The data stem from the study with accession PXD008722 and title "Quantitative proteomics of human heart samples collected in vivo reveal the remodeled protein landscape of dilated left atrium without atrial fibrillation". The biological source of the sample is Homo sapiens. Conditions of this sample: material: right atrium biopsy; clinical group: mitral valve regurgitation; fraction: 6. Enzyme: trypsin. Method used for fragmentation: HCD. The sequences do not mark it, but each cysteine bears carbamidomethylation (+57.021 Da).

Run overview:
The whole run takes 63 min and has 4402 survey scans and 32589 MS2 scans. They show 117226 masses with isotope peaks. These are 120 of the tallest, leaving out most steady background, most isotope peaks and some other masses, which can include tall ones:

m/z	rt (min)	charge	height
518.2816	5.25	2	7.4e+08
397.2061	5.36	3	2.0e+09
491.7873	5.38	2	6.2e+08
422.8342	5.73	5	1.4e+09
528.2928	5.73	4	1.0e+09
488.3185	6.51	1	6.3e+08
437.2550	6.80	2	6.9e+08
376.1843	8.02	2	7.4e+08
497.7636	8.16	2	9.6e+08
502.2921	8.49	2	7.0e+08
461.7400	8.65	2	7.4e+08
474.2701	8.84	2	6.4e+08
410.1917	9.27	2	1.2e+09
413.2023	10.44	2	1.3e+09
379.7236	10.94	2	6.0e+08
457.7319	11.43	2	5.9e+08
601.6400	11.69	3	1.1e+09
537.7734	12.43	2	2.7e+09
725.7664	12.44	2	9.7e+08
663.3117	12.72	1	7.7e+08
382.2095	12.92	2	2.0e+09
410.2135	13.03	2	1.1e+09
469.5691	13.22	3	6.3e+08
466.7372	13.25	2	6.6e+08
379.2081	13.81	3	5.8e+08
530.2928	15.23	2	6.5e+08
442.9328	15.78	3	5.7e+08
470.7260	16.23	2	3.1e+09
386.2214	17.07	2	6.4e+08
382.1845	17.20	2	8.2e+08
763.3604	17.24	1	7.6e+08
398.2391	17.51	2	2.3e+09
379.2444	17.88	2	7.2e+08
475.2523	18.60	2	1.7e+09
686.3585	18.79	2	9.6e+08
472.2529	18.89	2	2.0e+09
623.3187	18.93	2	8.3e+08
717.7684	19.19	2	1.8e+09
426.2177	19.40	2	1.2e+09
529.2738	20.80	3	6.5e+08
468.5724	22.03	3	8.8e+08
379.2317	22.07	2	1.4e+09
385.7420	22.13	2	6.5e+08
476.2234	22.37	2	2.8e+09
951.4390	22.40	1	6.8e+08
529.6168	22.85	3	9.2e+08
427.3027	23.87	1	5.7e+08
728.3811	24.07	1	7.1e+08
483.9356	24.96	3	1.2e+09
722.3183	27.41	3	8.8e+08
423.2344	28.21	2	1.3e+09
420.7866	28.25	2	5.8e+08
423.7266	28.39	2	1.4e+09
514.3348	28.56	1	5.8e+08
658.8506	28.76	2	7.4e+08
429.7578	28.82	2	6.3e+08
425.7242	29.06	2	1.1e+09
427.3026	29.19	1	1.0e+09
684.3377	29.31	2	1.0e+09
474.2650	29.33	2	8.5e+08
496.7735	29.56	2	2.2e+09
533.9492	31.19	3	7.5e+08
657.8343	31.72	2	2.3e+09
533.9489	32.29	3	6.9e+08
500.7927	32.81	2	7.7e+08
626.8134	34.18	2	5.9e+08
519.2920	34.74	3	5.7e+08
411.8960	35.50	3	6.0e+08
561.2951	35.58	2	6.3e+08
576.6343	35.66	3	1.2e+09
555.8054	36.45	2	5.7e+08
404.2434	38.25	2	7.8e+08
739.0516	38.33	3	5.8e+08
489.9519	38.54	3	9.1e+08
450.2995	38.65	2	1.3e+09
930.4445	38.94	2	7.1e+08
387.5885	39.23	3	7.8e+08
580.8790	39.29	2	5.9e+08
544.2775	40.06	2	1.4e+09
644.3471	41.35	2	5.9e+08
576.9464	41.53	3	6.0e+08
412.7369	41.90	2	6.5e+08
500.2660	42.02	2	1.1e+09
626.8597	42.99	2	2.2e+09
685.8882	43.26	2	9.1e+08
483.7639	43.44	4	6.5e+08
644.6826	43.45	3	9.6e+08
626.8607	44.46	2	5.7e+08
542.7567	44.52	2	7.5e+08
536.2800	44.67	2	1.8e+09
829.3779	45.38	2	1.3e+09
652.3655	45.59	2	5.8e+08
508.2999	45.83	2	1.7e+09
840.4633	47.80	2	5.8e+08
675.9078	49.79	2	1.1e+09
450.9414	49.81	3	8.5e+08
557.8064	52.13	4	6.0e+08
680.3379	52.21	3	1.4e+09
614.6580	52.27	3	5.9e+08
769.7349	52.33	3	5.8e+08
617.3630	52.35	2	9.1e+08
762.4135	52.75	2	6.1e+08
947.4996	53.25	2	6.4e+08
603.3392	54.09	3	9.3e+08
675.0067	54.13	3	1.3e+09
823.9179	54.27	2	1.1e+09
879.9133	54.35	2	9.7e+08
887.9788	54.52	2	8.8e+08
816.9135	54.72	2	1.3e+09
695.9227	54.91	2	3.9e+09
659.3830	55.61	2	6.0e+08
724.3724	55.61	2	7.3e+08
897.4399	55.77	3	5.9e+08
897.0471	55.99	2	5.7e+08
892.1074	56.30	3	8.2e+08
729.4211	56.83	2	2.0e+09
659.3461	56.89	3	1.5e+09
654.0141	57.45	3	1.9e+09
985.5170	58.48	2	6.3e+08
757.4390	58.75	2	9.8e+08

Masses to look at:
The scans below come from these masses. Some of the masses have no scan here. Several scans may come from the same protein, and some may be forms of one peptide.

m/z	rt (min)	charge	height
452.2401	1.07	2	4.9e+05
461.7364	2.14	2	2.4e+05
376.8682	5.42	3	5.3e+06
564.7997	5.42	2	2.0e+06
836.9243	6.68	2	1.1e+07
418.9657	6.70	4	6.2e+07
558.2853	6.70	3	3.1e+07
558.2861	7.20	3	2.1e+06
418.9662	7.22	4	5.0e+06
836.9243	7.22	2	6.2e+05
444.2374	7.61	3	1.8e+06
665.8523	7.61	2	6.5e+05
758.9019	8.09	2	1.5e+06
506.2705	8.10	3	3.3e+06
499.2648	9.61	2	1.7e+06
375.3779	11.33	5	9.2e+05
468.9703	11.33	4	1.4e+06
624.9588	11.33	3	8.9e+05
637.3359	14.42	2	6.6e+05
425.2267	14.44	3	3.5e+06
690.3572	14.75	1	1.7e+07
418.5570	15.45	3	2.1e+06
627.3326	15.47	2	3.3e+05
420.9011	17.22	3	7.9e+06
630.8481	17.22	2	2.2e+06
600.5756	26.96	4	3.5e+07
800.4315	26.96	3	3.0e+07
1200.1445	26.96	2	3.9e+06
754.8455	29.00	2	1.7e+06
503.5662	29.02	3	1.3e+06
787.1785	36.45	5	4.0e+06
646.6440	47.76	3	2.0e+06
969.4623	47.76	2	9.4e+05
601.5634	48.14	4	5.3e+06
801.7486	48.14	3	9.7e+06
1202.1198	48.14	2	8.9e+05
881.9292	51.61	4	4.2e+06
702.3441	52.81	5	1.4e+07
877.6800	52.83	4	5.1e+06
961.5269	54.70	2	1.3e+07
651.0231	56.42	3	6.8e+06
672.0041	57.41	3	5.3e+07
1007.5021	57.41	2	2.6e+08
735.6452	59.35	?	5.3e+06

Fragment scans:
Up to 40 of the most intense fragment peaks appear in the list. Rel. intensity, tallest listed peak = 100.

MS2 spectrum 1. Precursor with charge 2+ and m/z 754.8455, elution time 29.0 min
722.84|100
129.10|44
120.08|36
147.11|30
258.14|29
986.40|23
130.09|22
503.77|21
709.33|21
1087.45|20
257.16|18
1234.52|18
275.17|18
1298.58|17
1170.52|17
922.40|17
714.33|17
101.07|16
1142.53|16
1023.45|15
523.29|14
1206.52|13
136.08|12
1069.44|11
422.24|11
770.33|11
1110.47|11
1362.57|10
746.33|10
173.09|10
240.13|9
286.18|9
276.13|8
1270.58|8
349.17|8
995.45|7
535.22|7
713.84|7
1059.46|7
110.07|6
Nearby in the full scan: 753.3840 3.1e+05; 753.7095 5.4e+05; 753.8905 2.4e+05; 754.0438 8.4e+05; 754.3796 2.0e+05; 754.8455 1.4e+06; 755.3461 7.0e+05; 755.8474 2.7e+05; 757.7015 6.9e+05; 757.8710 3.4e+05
Rank 1: M[Oxidation]REW[Trp->Kynurenin]FSETFQK
P(correct): 0.85
Ions assigned: [(722.84, "prec-CH4SO++"), (129.10, "y(1)-H2O"), (120.08, "immonium F"), (147.11, "y(1)"), (258.14, "y(2)-NH3"), (986.40, "b(7)"), (130.09, "y(1)-NH3"), (1087.45, "b(8)"), (257.16, "y(2)-H2O"), (1234.52, "b(9)"), (275.17, "y(2)"), (1298.58, "b(10)-CH4SO"), (1170.52, "b(9)-CH4SO"), (922.40, "b(7)-CH4SO"), (101.07, "immonium Q"), (1023.45, "b(8)-CH4SO"), (523.29, "y(4)"), (1206.52, "a(9)"), (1069.44, "b(8)-H2O"), (422.24, "y(3)"), (770.33, "b(5)"), (1362.57, "b(10)"), (746.33, "prec-NH3++"), (535.22, "b(8)-H2O++"), (1059.46, "a(8)")]

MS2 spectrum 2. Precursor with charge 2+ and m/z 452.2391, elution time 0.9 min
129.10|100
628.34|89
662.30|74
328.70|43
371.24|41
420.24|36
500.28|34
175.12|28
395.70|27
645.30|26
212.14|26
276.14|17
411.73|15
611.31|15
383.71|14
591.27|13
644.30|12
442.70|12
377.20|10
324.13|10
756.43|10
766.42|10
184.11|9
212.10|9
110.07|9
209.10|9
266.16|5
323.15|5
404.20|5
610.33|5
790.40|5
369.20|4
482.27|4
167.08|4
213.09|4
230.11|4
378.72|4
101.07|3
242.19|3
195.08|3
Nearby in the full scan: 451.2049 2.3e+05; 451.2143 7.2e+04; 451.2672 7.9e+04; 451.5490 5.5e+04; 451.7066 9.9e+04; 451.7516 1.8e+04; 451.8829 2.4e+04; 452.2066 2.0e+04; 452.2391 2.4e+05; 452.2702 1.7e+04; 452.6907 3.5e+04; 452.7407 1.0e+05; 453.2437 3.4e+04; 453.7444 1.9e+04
Rank 1: M[Oxidation]KQEPVR
P(correct): 0.99
Ions assigned: [(628.34, "y(5)"), (371.24, "y(3)"), (420.24, "prec-CH4SO++"), (500.28, "y(4)"), (175.12, "y(1)"), (212.14, "b(2)-CH4SO"), (276.14, "b(2)"), (611.31, "y(5)-NH3"), (756.43, "y(6)"), (404.20, "b(3)"), (610.33, "y(5)-H2O"), (482.27, "y(4)-H2O"), (378.72, "y(6)++"), (101.07, "immonium Q")]

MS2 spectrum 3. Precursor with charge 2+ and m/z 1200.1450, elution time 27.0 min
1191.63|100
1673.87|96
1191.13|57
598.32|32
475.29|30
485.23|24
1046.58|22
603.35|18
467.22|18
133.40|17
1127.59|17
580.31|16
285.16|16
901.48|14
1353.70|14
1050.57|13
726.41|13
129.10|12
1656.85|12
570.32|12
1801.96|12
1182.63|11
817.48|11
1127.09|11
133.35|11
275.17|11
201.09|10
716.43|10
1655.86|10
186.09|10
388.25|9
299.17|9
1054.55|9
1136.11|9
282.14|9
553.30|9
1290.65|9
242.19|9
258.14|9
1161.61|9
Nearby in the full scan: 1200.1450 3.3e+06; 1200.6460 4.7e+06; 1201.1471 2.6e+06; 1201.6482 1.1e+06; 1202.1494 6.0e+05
Rank 1: EAVGQLKPTGKEDTQTLQSLQK
P(correct): 0.99
Ions assigned: [(1191.63, "prec-NH3++"), (1673.87, "y(15)"), (1191.13, "prec-H2O++"), (598.32, "b(6)"), (475.29, "y(4)"), (485.23, "b(5)"), (1046.58, "y(9)"), (603.35, "y(5)"), (467.22, "b(5)-H2O"), (1127.59, "b(21)++ isotope"), (580.31, "b(6)-H2O"), (285.16, "internal VGQ"), (901.48, "y(16)++"), (1353.70, "b(13)"), (1050.57, "y(19)++"), (726.41, "b(7)"), (129.10, "y(1)-H2O"), (1656.85, "y(15)-NH3"), (570.32, "a(6)"), (1801.96, "y(16)"), (817.48, "y(7)"), (1127.09, "b(21)++"), (275.17, "y(2)"), (201.09, "b(2)"), (716.43, "y(6)"), (1655.86, "y(15)-H2O"), (186.09, "internal GQ"), (388.25, "y(3)"), (299.17, "internal GQL"), (1054.55, "b(20)-NH3++"), (282.14, "b(3)-H2O"), (1290.65, "y(11)"), (242.19, "internal LK"), (258.14, "y(2)-NH3"), (1161.61, "y(10)")]

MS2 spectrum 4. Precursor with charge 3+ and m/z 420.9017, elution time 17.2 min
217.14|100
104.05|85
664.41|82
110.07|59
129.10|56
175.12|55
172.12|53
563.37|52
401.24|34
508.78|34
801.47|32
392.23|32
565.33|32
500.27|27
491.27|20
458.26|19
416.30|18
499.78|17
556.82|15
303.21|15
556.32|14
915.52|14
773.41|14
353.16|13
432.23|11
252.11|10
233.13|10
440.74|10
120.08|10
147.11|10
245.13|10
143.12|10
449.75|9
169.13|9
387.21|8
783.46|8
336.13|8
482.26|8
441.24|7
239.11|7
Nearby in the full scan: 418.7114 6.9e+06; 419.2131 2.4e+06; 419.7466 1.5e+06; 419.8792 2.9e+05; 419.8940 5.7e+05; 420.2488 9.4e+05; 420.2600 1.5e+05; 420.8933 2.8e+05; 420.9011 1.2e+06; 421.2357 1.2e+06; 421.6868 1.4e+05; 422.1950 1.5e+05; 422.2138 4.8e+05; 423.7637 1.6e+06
Rank 1: MLTNHTFIKR
P(correct): 0.99
Ions assigned: [(217.14, "a(2)"), (104.05, "immonium M"), (664.41, "y(5)"), (110.07, "immonium H"), (175.12, "y(1)"), (563.37, "y(4)"), (401.24, "y(6)++"), (508.78, "y(8)++"), (801.47, "y(6)"), (392.23, "y(6)-H2O++"), (565.33, "y(9)++"), (500.27, "y(8)-NH3++"), (458.26, "y(7)++"), (416.30, "y(3)"), (499.78, "y(8)-H2O++"), (556.82, "y(9)-NH3++"), (303.21, "y(2)"), (556.32, "y(9)-H2O++"), (915.52, "y(7)"), (353.16, "internal TNH"), (252.11, "internal NH"), (120.08, "immonium F"), (245.13, "b(2)"), (449.75, "y(7)-NH3++"), (783.46, "y(6)-H2O"), (239.11, "internal HT")]

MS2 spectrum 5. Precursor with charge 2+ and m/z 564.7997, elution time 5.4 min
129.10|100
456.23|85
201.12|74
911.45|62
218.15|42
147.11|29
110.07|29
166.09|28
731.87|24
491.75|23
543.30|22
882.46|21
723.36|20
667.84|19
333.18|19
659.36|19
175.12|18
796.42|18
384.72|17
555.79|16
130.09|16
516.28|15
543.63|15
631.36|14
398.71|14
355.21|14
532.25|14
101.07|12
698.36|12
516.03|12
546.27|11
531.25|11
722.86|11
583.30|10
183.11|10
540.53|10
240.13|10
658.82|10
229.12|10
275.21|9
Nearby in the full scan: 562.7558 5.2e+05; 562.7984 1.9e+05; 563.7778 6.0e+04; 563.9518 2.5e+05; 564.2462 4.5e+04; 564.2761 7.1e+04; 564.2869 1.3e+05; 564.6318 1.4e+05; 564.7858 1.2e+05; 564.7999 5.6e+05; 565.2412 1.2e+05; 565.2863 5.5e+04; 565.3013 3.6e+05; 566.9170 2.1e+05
Rank 1: VRQQFHDAK
P(correct): 0.98
Ions assigned: [(129.10, "y(1)-H2O"), (456.23, "b(7)++"), (201.12, "y(2)-NH3"), (911.45, "b(7)"), (218.15, "y(2)"), (147.11, "y(1)"), (110.07, "immonium H"), (491.75, "b(8)++"), (333.18, "y(3)"), (659.36, "b(5)"), (796.42, "b(6)"), (555.79, "prec-H2O++"), (130.09, "y(1)-NH3"), (631.36, "a(5)"), (398.71, "b(6)++"), (101.07, "immonium Q")]

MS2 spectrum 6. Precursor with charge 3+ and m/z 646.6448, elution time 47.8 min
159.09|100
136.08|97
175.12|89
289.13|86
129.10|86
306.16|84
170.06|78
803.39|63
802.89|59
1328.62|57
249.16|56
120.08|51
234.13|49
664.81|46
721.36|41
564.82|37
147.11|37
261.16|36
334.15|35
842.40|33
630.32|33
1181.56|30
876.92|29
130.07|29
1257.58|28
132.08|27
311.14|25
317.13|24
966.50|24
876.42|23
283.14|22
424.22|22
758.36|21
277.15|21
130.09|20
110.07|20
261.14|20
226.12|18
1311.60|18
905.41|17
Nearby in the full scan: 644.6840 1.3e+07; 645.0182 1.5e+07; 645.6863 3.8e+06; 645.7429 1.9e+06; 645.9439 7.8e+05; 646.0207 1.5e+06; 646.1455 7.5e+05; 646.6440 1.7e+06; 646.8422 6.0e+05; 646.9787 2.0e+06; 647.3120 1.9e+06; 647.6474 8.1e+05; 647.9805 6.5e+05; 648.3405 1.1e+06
Rank 1: WFYIASAFRNEEYNK
P(correct): 0.99
Ions assigned: [(159.09, "immonium W"), (136.08, "immonium Y"), (129.10, "y(1)-H2O"), (306.16, "a(2)"), (803.39, "y(13)++ isotope"), (802.89, "y(13)++"), (1328.62, "y(11)"), (249.16, "internal YI-CO"), (120.08, "immonium F"), (664.81, "y(11)++"), (721.36, "y(12)++"), (147.11, "y(1)"), (261.16, "y(2)"), (334.15, "b(2)"), (876.92, "y(14)++ isotope"), (1257.58, "y(10)"), (311.14, "internal FY"), (876.42, "y(14)++"), (283.14, "internal FY-CO"), (424.22, "y(3)"), (277.15, "internal YI"), (130.09, "y(1)-NH3"), (1311.60, "y(11)-NH3")]

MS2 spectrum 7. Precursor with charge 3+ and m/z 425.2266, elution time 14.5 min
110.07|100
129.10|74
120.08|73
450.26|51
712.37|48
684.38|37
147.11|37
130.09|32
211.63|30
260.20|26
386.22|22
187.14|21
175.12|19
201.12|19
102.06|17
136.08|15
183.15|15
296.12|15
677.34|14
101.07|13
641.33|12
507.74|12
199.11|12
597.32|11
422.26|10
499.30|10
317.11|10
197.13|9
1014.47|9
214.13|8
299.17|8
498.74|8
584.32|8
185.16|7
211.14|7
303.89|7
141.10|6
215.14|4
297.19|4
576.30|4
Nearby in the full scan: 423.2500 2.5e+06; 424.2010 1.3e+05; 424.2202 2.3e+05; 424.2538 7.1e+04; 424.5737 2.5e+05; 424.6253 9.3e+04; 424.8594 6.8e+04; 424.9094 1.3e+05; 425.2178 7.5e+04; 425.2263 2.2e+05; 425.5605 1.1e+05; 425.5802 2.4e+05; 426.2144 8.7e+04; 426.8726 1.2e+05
Rank 1: GRVHFTSNDLK
P(correct): 0.99
Ions assigned: [(110.07, "immonium H"), (129.10, "y(1)-H2O"), (120.08, "immonium F"), (450.26, "b(4)"), (147.11, "y(1)"), (130.09, "y(1)-NH3"), (260.20, "y(2)"), (677.34, "y(6)"), (507.74, "b(9)++"), (597.32, "b(5)"), (422.26, "a(4)"), (317.11, "internal SND"), (1014.47, "b(9)"), (214.13, "b(2)"), (299.17, "b(5)++"), (498.74, "b(9)-H2O++"), (576.30, "y(5)")]

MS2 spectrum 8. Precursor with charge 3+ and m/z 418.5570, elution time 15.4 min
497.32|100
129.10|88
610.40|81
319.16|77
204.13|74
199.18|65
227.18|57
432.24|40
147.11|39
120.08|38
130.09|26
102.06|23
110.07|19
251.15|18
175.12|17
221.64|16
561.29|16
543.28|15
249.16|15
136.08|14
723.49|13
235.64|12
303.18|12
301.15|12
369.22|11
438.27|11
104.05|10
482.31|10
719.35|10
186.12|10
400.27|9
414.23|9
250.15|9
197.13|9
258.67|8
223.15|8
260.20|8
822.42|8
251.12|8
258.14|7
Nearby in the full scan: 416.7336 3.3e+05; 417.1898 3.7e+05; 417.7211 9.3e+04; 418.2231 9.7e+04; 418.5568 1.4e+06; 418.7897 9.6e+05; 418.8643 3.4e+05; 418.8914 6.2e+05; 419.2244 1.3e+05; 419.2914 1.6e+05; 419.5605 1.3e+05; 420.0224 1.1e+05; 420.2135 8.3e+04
Rank 1: KKFMGTELN[Deamidated]GK
P(correct): 0.99
Ions assigned: [(129.10, "b(2)++"), (319.16, "y(3)"), (204.13, "y(2)"), (432.24, "y(4)"), (147.11, "y(1)"), (120.08, "immonium F"), (130.09, "y(1)-NH3"), (102.06, "immonium E"), (561.29, "y(5)"), (543.28, "y(5)-H2O"), (301.15, "y(3)-H2O"), (104.05, "immonium M"), (719.35, "y(7)"), (186.12, "y(2)-H2O"), (414.23, "y(4)-H2O"), (822.42, "b(7)")]

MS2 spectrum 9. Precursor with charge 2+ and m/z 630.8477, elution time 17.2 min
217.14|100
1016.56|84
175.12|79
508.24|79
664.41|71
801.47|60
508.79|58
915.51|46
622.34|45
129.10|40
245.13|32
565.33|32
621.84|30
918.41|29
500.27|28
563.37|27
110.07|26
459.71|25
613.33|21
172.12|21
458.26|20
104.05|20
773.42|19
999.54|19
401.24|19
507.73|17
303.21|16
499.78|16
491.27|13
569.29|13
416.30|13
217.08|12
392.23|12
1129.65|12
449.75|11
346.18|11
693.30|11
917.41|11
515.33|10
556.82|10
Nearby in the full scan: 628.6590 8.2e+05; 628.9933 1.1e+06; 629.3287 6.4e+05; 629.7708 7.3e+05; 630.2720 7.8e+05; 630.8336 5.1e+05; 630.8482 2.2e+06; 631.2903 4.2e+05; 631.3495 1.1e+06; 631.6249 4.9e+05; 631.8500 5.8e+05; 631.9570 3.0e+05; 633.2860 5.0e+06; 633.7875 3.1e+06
Same neutral mass as scan 4, at another charge and at about the same time. Recurring here: scan 4's y(4), y(5), y(6), y(6)++, y(7), y(7)++, y(8)++ and y(9)++.
Rank 1: MLTNHTFIKR
P(correct): 0.99
Ions assigned: [(217.14, "a(2)"), (1016.56, "y(8)"), (175.12, "y(1)"), (664.41, "y(5)"), (801.47, "y(6)"), (508.79, "y(8)++"), (915.51, "y(7)"), (622.34, "prec-NH3++"), (245.13, "b(2)"), (565.33, "y(9)++"), (621.84, "prec-H2O++"), (500.27, "y(8)-NH3++"), (563.37, "y(4)"), (110.07, "immonium H"), (458.26, "y(7)++"), (104.05, "immonium M"), (999.54, "y(8)-NH3"), (401.24, "y(6)++"), (303.21, "y(2)"), (499.78, "y(8)-H2O++"), (416.30, "y(3)"), (392.23, "y(6)-H2O++"), (1129.65, "y(9)"), (449.75, "y(7)-NH3++"), (346.18, "b(3)"), (556.82, "y(9)-NH3++")]

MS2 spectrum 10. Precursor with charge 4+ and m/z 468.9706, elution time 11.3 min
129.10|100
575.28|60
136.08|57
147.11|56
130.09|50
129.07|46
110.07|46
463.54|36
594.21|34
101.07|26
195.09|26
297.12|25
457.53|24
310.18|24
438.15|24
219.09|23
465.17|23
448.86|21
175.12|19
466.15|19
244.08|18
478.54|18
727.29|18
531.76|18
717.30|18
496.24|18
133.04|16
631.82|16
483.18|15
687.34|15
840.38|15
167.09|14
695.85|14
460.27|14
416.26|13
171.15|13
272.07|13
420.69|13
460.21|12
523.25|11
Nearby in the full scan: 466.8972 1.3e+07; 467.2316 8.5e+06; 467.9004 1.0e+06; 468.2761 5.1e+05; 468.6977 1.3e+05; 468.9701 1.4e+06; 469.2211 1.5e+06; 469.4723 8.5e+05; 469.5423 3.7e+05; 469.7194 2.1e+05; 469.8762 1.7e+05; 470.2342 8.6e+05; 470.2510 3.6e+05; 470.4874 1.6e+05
Rank 1: QCGHQISACHRDIYK
P(correct): 0.99
Ions assigned: [(129.10, "y(1)-H2O"), (575.28, "y(9)++"), (136.08, "immonium Y"), (147.11, "y(1)"), (130.09, "y(1)-NH3"), (110.07, "immonium H"), (594.21, "b(5)-NH3"), (101.07, "a(1)"), (195.09, "internal GH"), (297.12, "b(5)-H2O++"), (310.18, "y(2)"), (465.17, "b(4)-H2O"), (466.15, "b(4)-NH3"), (531.76, "y(8)++"), (717.30, "b(12)-NH3++"), (496.24, "y(7)++"), (133.04, "immonium C(cam)"), (631.82, "y(10)++"), (483.18, "b(4)"), (687.34, "y(11)-NH3++"), (167.09, "internal GH-CO"), (695.85, "y(11)++"), (272.07, "b(2)-NH3"), (523.25, "y(8)-NH3++")]

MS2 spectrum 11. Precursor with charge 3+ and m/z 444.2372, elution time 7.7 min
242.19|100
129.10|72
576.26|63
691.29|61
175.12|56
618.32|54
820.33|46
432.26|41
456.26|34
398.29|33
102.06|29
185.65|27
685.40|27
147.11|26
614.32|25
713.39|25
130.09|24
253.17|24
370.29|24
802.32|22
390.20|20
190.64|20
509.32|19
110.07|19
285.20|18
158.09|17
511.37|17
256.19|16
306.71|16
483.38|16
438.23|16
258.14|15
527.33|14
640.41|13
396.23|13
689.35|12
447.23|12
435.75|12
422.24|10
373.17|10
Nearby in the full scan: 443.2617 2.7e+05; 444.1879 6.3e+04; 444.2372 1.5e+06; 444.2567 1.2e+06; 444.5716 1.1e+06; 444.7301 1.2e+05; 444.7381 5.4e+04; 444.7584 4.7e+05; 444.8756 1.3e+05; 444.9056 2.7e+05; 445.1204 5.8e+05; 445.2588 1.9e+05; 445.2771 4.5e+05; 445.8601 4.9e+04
Rank 1: RKIIEN[Deamidated]GENEK
P(correct): 0.99
Ions assigned: [(129.10, "y(1)-H2O"), (576.26, "y(5)"), (691.29, "y(6)"), (820.33, "y(7)"), (398.29, "b(3)"), (102.06, "immonium E"), (147.11, "y(1)"), (130.09, "y(1)-NH3"), (370.29, "a(3)"), (802.32, "y(7)-H2O"), (390.20, "y(3)"), (190.64, "b(3)-H2O++"), (285.20, "b(2)"), (511.37, "b(4)"), (256.19, "b(4)++"), (483.38, "a(4)"), (438.23, "prec-H2O+++"), (258.14, "y(2)-H2O"), (640.41, "b(5)"), (373.17, "y(3)-NH3")]

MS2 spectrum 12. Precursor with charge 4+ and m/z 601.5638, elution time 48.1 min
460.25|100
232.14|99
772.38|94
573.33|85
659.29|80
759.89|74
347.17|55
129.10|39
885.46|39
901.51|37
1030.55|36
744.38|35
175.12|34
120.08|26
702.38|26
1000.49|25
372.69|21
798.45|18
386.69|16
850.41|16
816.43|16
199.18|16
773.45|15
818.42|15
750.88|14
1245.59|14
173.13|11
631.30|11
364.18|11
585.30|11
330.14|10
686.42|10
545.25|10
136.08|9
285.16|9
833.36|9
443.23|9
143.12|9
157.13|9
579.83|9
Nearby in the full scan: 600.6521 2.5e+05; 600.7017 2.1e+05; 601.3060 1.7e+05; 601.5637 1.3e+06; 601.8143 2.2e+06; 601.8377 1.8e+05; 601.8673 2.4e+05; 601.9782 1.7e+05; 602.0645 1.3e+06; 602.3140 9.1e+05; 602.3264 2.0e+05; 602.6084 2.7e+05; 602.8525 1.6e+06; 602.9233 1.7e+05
Rank 1: ERVCNLIDSGTKEGASILLDGR
P(correct): 0.99
Ions assigned: [(460.25, "y(4)"), (232.14, "y(2)"), (772.38, "b(6)"), (573.33, "y(5)"), (659.29, "b(5)"), (759.89, "y(15)++"), (347.17, "y(3)"), (885.46, "b(7)"), (901.51, "y(9)"), (1030.55, "y(10)"), (744.38, "a(6)"), (175.12, "y(1)"), (702.38, "y(14)++"), (1000.49, "b(8)"), (386.69, "b(6)++"), (850.41, "b(16)-H2O++"), (816.43, "y(16)++"), (773.45, "y(7)"), (750.88, "y(15)-H2O++"), (1245.59, "b(11)"), (631.30, "a(5)"), (330.14, "y(3)-NH3"), (686.42, "y(6)"), (545.25, "b(4)"), (579.83, "y(11)++")]

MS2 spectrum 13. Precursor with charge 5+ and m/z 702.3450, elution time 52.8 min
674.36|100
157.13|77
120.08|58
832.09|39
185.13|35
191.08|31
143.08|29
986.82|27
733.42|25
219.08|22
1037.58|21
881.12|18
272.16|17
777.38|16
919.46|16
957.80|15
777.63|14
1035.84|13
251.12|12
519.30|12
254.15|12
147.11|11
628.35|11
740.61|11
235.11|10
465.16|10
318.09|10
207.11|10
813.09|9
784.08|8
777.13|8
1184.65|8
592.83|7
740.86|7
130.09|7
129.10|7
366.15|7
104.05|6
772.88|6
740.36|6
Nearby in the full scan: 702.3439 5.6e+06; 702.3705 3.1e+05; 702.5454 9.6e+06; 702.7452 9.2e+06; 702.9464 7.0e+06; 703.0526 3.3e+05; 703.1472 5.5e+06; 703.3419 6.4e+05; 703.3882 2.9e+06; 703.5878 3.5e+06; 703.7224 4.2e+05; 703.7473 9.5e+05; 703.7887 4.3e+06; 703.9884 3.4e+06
Rank 1: ALSMFSDDFGSFMRPHSEPLAFPARPGGAGNIK
P(correct): 0.90
Ions assigned: [(157.13, "a(2)"), (120.08, "immonium F"), (832.09, "y(24)+++"), (185.13, "b(2)"), (191.08, "internal SM-CO"), (986.82, "y(28)+++"), (733.42, "y(15)++"), (219.08, "internal SM"), (1037.58, "y(11)"), (881.12, "y(25)+++"), (272.16, "b(3)"), (919.46, "y(26)+++"), (957.80, "y(27)+++"), (1035.84, "y(29)+++"), (519.30, "y(11)++"), (254.15, "b(3)-H2O"), (147.11, "y(1)"), (628.35, "y(13)++"), (235.11, "internal FS"), (465.16, "internal FSDD"), (318.09, "internal SDD"), (207.11, "internal FS-CO"), (813.09, "y(23)+++"), (784.08, "y(22)+++"), (1184.65, "y(12)"), (592.83, "y(12)++"), (130.09, "y(1)-NH3"), (129.10, "y(1)-H2O"), (366.15, "internal SMF"), (104.05, "immonium M")]

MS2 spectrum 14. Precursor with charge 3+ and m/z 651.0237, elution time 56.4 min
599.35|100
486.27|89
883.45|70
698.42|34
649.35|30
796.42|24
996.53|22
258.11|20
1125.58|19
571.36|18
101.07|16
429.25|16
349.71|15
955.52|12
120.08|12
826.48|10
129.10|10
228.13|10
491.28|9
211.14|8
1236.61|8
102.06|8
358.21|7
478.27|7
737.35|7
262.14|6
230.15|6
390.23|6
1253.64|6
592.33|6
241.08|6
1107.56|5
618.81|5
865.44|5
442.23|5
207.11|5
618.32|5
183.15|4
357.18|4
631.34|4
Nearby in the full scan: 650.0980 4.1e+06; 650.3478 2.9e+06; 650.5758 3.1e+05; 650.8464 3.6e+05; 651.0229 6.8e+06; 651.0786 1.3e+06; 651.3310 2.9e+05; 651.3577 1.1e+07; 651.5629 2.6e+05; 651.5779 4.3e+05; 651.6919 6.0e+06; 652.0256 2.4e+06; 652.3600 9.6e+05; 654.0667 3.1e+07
Rank 1: none found

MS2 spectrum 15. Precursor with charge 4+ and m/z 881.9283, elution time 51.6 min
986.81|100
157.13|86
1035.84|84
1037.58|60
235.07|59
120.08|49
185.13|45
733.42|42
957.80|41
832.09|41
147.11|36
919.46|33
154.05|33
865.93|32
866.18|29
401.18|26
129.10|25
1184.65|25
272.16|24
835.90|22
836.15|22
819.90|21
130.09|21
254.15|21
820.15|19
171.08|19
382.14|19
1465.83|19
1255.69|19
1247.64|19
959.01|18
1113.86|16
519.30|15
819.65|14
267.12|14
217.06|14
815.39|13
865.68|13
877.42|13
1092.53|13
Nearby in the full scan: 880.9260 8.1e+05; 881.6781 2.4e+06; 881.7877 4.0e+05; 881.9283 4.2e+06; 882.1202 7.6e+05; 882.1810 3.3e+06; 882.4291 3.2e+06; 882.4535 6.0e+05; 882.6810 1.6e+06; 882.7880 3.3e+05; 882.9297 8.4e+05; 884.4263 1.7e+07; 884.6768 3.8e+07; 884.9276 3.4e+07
Rank 1: ALSM[Oxidation]FSDDFGSFMRPHSEPLAFPARPGGAGNIK as its M+1 isotope
P(correct): 0.80
Lower-ranked matches: ALSMFSDDFGSFM[Oxidation]RPHSEPLAFPARPGGAGNIK as its M+1 isotope (prob. 0.05)
These differ only in where the modification sits.
Ions assigned (top candidate): [(986.81, "y(28)+++"), (157.13, "a(2)"), (1035.84, "y(29)+++"), (1037.58, "y(11)"), (235.07, "internal SM[Oxidation]"), (120.08, "immonium F"), (185.13, "b(2)"), (733.42, "y(15)++"), (957.80, "y(27)+++"), (832.09, "y(24)+++"), (147.11, "y(1)"), (919.46, "y(26)+++"), (865.93, "prec-CH4SO++++ isotope"), (866.18, "prec-CH4SO++++ 2nd isotope"), (401.18, "b(4)-H2O"), (129.10, "y(1)-H2O"), (1184.65, "y(12)"), (272.16, "b(3)"), (130.09, "y(1)-NH3"), (254.15, "b(3)-H2O"), (382.14, "internal SM[Oxidation]F"), (1465.83, "y(15)"), (1255.69, "y(13)"), (1247.64, "y(24)++"), (1113.86, "y(31)+++"), (519.30, "y(11)++"), (217.06, "internal SM[Oxidation]-H2O"), (865.68, "prec-CH4SO++++"), (877.42, "prec-NH3++++")]

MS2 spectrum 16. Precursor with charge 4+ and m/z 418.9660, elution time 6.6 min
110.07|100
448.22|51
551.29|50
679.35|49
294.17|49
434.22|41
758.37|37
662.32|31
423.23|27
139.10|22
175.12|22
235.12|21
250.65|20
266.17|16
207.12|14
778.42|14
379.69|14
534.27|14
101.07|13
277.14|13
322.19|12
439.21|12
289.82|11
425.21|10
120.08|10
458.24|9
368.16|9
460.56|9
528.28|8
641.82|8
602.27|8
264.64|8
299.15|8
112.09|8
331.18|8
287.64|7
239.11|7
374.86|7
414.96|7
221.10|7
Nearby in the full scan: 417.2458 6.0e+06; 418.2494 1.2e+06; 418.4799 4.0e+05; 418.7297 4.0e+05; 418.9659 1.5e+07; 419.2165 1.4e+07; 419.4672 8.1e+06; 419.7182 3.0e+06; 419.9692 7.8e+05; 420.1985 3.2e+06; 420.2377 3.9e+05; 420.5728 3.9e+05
Rank 1: RHPHTEHVQQTFR
P(correct): 0.99
Ions assigned: [(110.07, "immonium H"), (448.22, "b(7)++"), (551.29, "y(4)"), (679.35, "y(5)"), (294.17, "b(2)"), (758.37, "b(6)"), (662.32, "y(5)-NH3"), (423.23, "y(3)"), (175.12, "y(1)"), (235.12, "internal HP"), (266.17, "a(2)"), (207.12, "internal HP-CO"), (778.42, "y(6)"), (379.69, "b(6)++"), (534.27, "y(4)-NH3"), (101.07, "immonium Q"), (277.14, "b(2)-NH3"), (322.19, "y(2)"), (439.21, "b(7)-H2O++"), (120.08, "immonium F"), (458.24, "y(7)++"), (368.16, "internal HTE"), (460.56, "y(11)+++"), (528.28, "b(4)"), (641.82, "y(10)++"), (602.27, "internal PHTEH"), (264.64, "b(4)++"), (299.15, "b(7)+++"), (112.09, "immonium R-NH3"), (331.18, "y(5)-H2O++"), (239.11, "internal HT"), (374.86, "b(9)+++"), (221.10, "internal HT-H2O")]

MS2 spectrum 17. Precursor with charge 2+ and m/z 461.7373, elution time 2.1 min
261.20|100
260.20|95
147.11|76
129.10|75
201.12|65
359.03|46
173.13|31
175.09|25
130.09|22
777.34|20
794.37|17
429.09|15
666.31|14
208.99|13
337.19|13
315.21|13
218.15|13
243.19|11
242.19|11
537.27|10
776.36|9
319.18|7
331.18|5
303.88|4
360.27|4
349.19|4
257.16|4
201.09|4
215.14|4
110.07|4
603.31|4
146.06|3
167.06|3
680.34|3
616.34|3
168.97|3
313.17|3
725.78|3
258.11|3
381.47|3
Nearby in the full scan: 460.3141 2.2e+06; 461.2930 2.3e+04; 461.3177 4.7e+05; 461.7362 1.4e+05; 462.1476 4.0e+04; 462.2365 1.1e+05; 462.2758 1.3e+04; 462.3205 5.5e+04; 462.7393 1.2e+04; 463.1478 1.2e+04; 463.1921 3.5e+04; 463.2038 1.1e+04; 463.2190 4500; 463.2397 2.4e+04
Rank 1: KQEAEW[Trp->Kynurenin]K
P(correct): 0.90
Ions assigned: [(147.11, "y(1)"), (129.10, "y(1)-H2O"), (130.09, "y(1)-NH3"), (777.34, "y(6)-NH3"), (794.37, "y(6)"), (666.31, "y(5)"), (337.19, "y(2)"), (537.27, "y(4)"), (776.36, "b(6)"), (319.18, "y(2)-H2O"), (257.16, "b(2)")]

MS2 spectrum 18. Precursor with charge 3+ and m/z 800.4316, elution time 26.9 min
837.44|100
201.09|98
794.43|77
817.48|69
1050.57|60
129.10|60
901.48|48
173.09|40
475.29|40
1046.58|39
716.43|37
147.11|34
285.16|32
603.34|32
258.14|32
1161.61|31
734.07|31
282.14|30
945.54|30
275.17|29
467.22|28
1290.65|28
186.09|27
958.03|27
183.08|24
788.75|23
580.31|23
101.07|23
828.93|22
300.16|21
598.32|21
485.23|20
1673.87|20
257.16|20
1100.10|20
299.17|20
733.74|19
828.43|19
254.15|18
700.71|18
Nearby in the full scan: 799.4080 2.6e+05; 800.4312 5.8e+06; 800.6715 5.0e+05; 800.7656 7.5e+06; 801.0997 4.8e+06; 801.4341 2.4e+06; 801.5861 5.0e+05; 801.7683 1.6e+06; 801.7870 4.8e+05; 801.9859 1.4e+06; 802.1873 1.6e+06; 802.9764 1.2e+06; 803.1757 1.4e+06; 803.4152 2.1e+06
Same neutral mass as scan 3, in a different charge state and at about the same time. The peaks in common include that scan's y(6), y(7), y(9), y(10), y(11), y(15), y(16)++ and y(19)++.
Rank 1: EAVGQLKPTGKEDTQTLQSLQK
P(correct): 0.99
Ions assigned: [(837.44, "y(15)++"), (201.09, "b(2)"), (794.43, "prec-H2O+++"), (817.48, "y(7)"), (1050.57, "y(19)++"), (129.10, "y(1)-H2O"), (901.48, "y(16)++"), (173.09, "a(2)"), (475.29, "y(4)"), (1046.58, "y(9)"), (716.43, "y(6)"), (147.11, "y(1)"), (285.16, "internal VGQ"), (603.34, "y(5)"), (258.14, "y(2)-NH3"), (1161.61, "y(10)"), (734.07, "y(20)+++ isotope"), (282.14, "b(3)-H2O"), (945.54, "y(8)"), (275.17, "y(2)"), (467.22, "b(5)-H2O"), (1290.65, "y(11)"), (186.09, "internal GQ"), (958.03, "y(17)++"), (183.08, "b(2)-H2O"), (580.31, "b(6)-H2O"), (101.07, "immonium Q"), (828.93, "y(15)-NH3++"), (300.16, "b(3)"), (598.32, "b(6)"), (485.23, "b(5)"), (1673.87, "y(15)"), (257.16, "y(2)-H2O"), (1100.10, "y(20)++"), (299.17, "internal GQL"), (733.74, "y(20)+++"), (828.43, "y(15)-H2O++"), (700.71, "y(19)+++")]

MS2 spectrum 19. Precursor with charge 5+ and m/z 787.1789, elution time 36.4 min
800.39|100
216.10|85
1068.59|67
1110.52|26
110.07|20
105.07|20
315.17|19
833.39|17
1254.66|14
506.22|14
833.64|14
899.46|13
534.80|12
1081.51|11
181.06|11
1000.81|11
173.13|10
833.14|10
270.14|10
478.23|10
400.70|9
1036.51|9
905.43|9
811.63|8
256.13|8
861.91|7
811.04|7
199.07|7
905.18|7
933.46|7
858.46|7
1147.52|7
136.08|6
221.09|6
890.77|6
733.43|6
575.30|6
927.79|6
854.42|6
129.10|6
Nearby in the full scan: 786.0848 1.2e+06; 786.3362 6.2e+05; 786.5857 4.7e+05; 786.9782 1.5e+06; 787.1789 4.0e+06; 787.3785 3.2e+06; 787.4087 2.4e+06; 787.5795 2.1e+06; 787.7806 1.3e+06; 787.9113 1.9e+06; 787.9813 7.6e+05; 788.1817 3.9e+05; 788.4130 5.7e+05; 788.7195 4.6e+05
Rank 1: SQVSSISGGQSDQGYGSKDELIKDDAEIHVPEEQAAR as its M+1 isotope
P(correct): 0.90
Ions assigned: [(800.39, "y(7)"), (216.10, "b(2)"), (1110.52, "y(31)+++"), (110.07, "immonium H"), (315.17, "b(3)"), (899.46, "y(8)"), (1081.51, "y(30)+++"), (1000.81, "y(27)+++"), (400.70, "y(7)++"), (1036.51, "y(9)"), (199.07, "b(2)-NH3"), (933.46, "y(25)+++"), (136.08, "immonium Y"), (221.09, "internal GY"), (890.77, "y(24)+++"), (575.30, "y(10)++"), (854.42, "y(15)++")]

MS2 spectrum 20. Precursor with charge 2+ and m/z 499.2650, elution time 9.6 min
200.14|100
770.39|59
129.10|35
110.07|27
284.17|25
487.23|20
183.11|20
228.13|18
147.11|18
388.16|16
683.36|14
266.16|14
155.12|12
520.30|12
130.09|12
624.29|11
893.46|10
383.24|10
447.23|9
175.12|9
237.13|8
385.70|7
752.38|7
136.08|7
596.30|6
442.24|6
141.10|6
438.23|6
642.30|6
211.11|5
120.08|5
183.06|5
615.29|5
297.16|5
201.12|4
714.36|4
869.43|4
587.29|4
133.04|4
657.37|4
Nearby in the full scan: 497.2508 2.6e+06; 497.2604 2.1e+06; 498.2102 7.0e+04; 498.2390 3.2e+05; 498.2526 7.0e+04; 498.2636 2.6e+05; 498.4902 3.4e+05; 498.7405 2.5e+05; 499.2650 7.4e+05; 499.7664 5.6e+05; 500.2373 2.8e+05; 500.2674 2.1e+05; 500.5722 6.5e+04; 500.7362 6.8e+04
Rank 1: NLSYHVHK
P(correct): 0.99
Ions assigned: [(200.14, "a(2)"), (770.39, "y(6)"), (129.10, "y(1)-H2O"), (110.07, "immonium H"), (284.17, "y(2)"), (487.23, "internal SYHV"), (183.11, "internal LS-H2O"), (228.13, "b(2)"), (147.11, "y(1)"), (388.16, "internal SYH"), (683.36, "y(5)"), (266.16, "y(2)-H2O"), (520.30, "y(4)"), (130.09, "y(1)-NH3"), (383.24, "y(3)"), (237.13, "internal HV"), (385.70, "y(6)++"), (752.38, "y(6)-H2O"), (136.08, "immonium Y"), (442.24, "y(7)++"), (211.11, "b(2)-NH3"), (615.29, "b(5)"), (297.16, "b(3)-H2O"), (201.12, "internal LS"), (714.36, "b(6)"), (587.29, "a(5)")]

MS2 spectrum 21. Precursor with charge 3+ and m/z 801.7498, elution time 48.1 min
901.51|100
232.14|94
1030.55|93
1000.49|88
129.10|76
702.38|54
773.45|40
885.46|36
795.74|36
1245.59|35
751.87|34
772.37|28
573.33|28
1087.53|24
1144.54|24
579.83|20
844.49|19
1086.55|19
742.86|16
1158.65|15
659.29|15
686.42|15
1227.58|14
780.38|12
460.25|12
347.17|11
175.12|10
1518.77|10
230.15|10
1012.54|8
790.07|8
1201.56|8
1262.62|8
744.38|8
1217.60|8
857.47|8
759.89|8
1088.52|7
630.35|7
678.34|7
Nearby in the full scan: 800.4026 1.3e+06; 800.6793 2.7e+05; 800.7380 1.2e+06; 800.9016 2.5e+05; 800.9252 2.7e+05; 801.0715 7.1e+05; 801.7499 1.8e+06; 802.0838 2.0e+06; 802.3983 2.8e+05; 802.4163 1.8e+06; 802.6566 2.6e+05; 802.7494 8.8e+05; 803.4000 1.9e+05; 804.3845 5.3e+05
The same neutral mass as scan 12, in a different charge state and at about the same time. Recurring here: scan 12's y(5), y(6), y(7), y(9), y(10), y(11)++, y(14)++ and y(15)++.
Rank 1: ERVCNLIDSGTKEGASILLDGR
P(correct): 0.99
Ions assigned: [(901.51, "y(9)"), (232.14, "y(2)"), (1030.55, "y(10)"), (1000.49, "b(8)"), (702.38, "y(14)++"), (773.45, "y(7)"), (885.46, "b(7)"), (795.74, "prec-H2O+++"), (1245.59, "b(11)"), (751.87, "b(13)++"), (772.37, "b(6)"), (573.33, "y(5)"), (1144.54, "b(10)"), (579.83, "y(11)++"), (844.49, "y(8)"), (1086.55, "b(20)++"), (742.86, "b(13)-H2O++"), (1158.65, "y(11)"), (659.29, "b(5)"), (686.42, "y(6)"), (1227.58, "b(11)-H2O"), (780.38, "b(14)++"), (460.25, "y(4)"), (347.17, "y(3)"), (175.12, "y(1)"), (1518.77, "y(15)"), (230.15, "internal TK"), (1012.54, "y(10)-H2O"), (744.38, "a(6)"), (1217.60, "a(11)"), (857.47, "a(7)"), (759.89, "y(15)++"), (630.35, "y(12)++"), (678.34, "b(12)-H2O++")]

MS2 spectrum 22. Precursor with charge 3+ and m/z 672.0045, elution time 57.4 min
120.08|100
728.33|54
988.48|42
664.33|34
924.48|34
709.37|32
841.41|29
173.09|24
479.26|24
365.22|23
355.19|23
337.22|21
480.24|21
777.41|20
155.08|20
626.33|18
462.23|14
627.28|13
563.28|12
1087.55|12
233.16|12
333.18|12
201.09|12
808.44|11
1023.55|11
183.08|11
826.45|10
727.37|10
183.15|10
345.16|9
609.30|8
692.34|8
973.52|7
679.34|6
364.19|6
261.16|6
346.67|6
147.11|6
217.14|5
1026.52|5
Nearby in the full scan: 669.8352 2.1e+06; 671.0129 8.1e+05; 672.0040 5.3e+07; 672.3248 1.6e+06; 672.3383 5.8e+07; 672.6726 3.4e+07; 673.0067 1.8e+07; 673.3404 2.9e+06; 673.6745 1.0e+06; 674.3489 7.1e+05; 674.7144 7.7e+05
Rank 1: EAPGPINFTVFLTM[Oxidation]FGEK
P(correct): 0.99
Ions assigned: [(120.08, "immonium F"), (728.33, "y(6)"), (988.48, "y(8)"), (664.33, "y(6)-CH4SO"), (924.48, "y(8)-CH4SO"), (841.41, "y(7)"), (173.09, "a(2)"), (479.26, "internal PGPIN"), (365.22, "internal PGPI"), (480.24, "y(4)"), (777.41, "y(7)-CH4SO"), (155.08, "internal PG"), (626.33, "internal PGPINF"), (462.23, "y(4)-H2O"), (627.28, "y(5)"), (563.28, "y(5)-CH4SO"), (1087.55, "y(9)"), (233.16, "internal FL-CO"), (333.18, "y(3)"), (201.09, "b(2)"), (1023.55, "y(9)-CH4SO"), (183.08, "b(2)-H2O"), (679.34, "b(7)"), (261.16, "internal FL"), (147.11, "y(1)"), (1026.52, "b(10)")]

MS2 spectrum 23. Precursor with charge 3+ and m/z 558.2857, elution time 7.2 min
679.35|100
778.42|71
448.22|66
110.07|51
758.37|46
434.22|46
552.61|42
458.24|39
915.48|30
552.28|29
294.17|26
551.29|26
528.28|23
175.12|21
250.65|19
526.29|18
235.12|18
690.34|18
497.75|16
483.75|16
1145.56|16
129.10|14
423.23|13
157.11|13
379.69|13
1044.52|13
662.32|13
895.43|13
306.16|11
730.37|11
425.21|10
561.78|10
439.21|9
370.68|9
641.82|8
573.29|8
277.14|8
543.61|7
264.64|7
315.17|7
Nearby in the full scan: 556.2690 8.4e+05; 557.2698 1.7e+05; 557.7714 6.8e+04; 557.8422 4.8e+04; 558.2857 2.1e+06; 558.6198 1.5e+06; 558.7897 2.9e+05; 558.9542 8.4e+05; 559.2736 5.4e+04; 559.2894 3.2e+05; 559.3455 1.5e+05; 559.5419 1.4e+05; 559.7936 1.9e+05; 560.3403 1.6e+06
The same neutral mass as scan 16, at another charge. The peaks in common include that scan's b(7)++, y(1), y(3), y(4), y(5), y(6), y(7)++ and y(10)++.
Rank 1: RHPHTEHVQQTFR
P(correct): 0.99
Ions assigned: [(679.35, "y(5)"), (778.42, "y(6)"), (448.22, "b(7)++"), (110.07, "immonium H"), (758.37, "b(6)"), (552.61, "prec-NH3+++"), (458.24, "y(7)++"), (915.48, "y(7)"), (552.28, "prec-H2O+++"), (294.17, "b(2)"), (551.29, "y(4)"), (528.28, "b(4)"), (175.12, "y(1)"), (235.12, "internal HP"), (690.34, "y(11)++"), (497.75, "b(8)++"), (1145.56, "y(9)"), (423.23, "y(3)"), (157.11, "y(1)-H2O"), (379.69, "b(6)++"), (1044.52, "y(8)"), (662.32, "y(5)-NH3"), (895.43, "b(7)"), (306.16, "b(5)-H2O++"), (730.37, "a(6)"), (561.78, "b(9)++"), (439.21, "b(7)-H2O++"), (370.68, "b(6)-H2O++"), (641.82, "y(10)++"), (573.29, "y(9)++"), (277.14, "b(2)-NH3"), (264.64, "b(4)++"), (315.17, "b(5)++")]

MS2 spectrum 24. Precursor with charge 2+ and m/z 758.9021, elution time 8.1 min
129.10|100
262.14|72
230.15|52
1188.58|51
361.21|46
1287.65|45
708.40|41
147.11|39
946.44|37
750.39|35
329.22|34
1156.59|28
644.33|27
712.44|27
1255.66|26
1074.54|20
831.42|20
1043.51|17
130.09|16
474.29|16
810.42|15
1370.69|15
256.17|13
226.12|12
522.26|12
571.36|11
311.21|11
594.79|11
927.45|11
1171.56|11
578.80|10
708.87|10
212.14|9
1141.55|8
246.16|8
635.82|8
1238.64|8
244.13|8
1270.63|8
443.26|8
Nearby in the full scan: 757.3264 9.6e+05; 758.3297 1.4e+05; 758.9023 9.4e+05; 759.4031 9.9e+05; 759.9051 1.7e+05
Rank 1: TKVNKDNNEIVDK
P(correct): 0.99
Ions assigned: [(129.10, "y(1)-H2O"), (262.14, "y(2)"), (230.15, "b(2)"), (1188.58, "y(10)"), (361.21, "y(3)"), (1287.65, "y(11)"), (147.11, "y(1)"), (946.44, "y(8)"), (750.39, "prec-NH3++"), (329.22, "b(3)"), (1156.59, "b(10)"), (644.33, "y(11)++"), (1255.66, "b(11)"), (1074.54, "y(9)"), (831.42, "y(7)"), (1043.51, "b(9)"), (130.09, "y(1)-NH3"), (474.29, "y(4)"), (1370.69, "b(12)"), (522.26, "b(9)++"), (571.36, "b(5)"), (311.21, "b(3)-H2O"), (594.79, "y(10)++"), (1171.56, "y(10)-NH3"), (578.80, "b(10)++"), (212.14, "b(2)-H2O"), (635.82, "y(11)-NH3++"), (1238.64, "b(11)-NH3"), (244.13, "y(2)-H2O"), (1270.63, "y(11)-NH3"), (443.26, "b(4)")]

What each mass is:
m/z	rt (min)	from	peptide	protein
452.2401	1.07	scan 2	M[Oxidation]KQEPVR	RHOC (or a close relative)
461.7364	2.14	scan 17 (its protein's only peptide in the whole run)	KQEAEW[Trp->Kynurenin]K	CLTA (rests on one peptide)
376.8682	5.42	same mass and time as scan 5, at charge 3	VRQQFHDAK	TARS1
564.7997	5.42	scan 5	VRQQFHDAK	TARS1
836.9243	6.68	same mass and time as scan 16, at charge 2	RHPHTEHVQQTFR	HSPB7
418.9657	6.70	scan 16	RHPHTEHVQQTFR	HSPB7
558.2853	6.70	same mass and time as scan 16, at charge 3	RHPHTEHVQQTFR	HSPB7
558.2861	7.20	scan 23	RHPHTEHVQQTFR	HSPB7
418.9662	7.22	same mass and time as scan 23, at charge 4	RHPHTEHVQQTFR	HSPB7
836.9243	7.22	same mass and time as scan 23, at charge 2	RHPHTEHVQQTFR	HSPB7
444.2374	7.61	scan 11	RKIIEN[Deamidated]GENEK	REXO2
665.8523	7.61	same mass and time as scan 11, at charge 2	RKIIEN[Deamidated]GENEK	REXO2
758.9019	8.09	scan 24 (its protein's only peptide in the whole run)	TKVNKDNNEIVDK	ABR (rests on one peptide)
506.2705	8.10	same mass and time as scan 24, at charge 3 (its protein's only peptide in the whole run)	TKVNKDNNEIVDK	ABR (rests on one peptide)
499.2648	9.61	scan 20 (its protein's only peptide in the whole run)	NLSYHVHK	ARVCF (rests on one peptide)
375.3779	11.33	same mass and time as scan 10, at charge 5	QCGHQISACHRDIYK	KLKB1
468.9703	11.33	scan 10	QCGHQISACHRDIYK	KLKB1
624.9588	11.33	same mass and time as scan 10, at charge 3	QCGHQISACHRDIYK	KLKB1
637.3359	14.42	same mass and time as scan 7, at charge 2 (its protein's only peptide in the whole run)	GRVHFTSNDLK	CXADR (rests on one peptide)
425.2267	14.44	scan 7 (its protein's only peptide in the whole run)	GRVHFTSNDLK	CXADR (rests on one peptide)
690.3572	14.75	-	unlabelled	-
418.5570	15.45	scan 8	KKFMGTELN[Deamidated]GK	PHGDH
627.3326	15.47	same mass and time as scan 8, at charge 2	KKFMGTELN[Deamidated]GK	PHGDH
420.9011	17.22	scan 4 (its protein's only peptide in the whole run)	MLTNHTFIKR	MAP2K2 (rests on one peptide)
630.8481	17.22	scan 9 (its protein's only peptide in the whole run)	MLTNHTFIKR	MAP2K2 (rests on one peptide)
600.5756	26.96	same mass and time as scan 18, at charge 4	EAVGQLKPTGKEDTQTLQSLQK	NES
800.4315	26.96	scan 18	EAVGQLKPTGKEDTQTLQSLQK	NES
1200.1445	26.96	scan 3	EAVGQLKPTGKEDTQTLQSLQK	NES
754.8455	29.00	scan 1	M[Oxidation]REW[Trp->Kynurenin]FSETFQK	APOC1
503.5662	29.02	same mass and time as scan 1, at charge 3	M[Oxidation]REW[Trp->Kynurenin]FSETFQK	APOC1
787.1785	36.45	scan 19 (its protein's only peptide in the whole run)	SQVSSISGGQSDQGYGSKDELIKDDAEIHVPEEQAAR as its M+1 isotope	DENND4C (rests on one peptide)
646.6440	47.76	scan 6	WFYIASAFRNEEYNK	ORM2 (or a close relative)
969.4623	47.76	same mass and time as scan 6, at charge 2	WFYIASAFRNEEYNK	ORM2 (or a close relative)
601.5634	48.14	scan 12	ERVCNLIDSGTKEGASILLDGR	ALDH6A1
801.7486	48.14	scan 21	ERVCNLIDSGTKEGASILLDGR	ALDH6A1
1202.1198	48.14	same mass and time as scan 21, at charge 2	ERVCNLIDSGTKEGASILLDGR	ALDH6A1
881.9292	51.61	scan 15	ALSM[Oxidation]FSDDFGSFMRPHSEPLAFPARPGGAGNIK as its M+1 isotope (site uncertain)	HSPB7
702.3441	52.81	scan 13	ALSMFSDDFGSFMRPHSEPLAFPARPGGAGNIK	HSPB7
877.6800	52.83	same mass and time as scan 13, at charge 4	ALSMFSDDFGSFMRPHSEPLAFPARPGGAGNIK	HSPB7
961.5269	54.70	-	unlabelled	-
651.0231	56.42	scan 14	unlabelled	-
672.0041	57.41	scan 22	EAPGPINFTVFLTM[Oxidation]FGEK	MYL2 (or a close relative)
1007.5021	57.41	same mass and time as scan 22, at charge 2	EAPGPINFTVFLTM[Oxidation]FGEK	MYL2 (or a close relative)
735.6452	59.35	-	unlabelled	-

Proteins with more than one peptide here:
- Scans 13, 15, 16 and 23: 2 peptides of Heat shock protein beta-7 (HSPB7, Q9UBY9). These scans cover residues 44-76 and 153-165 of its 170 residues.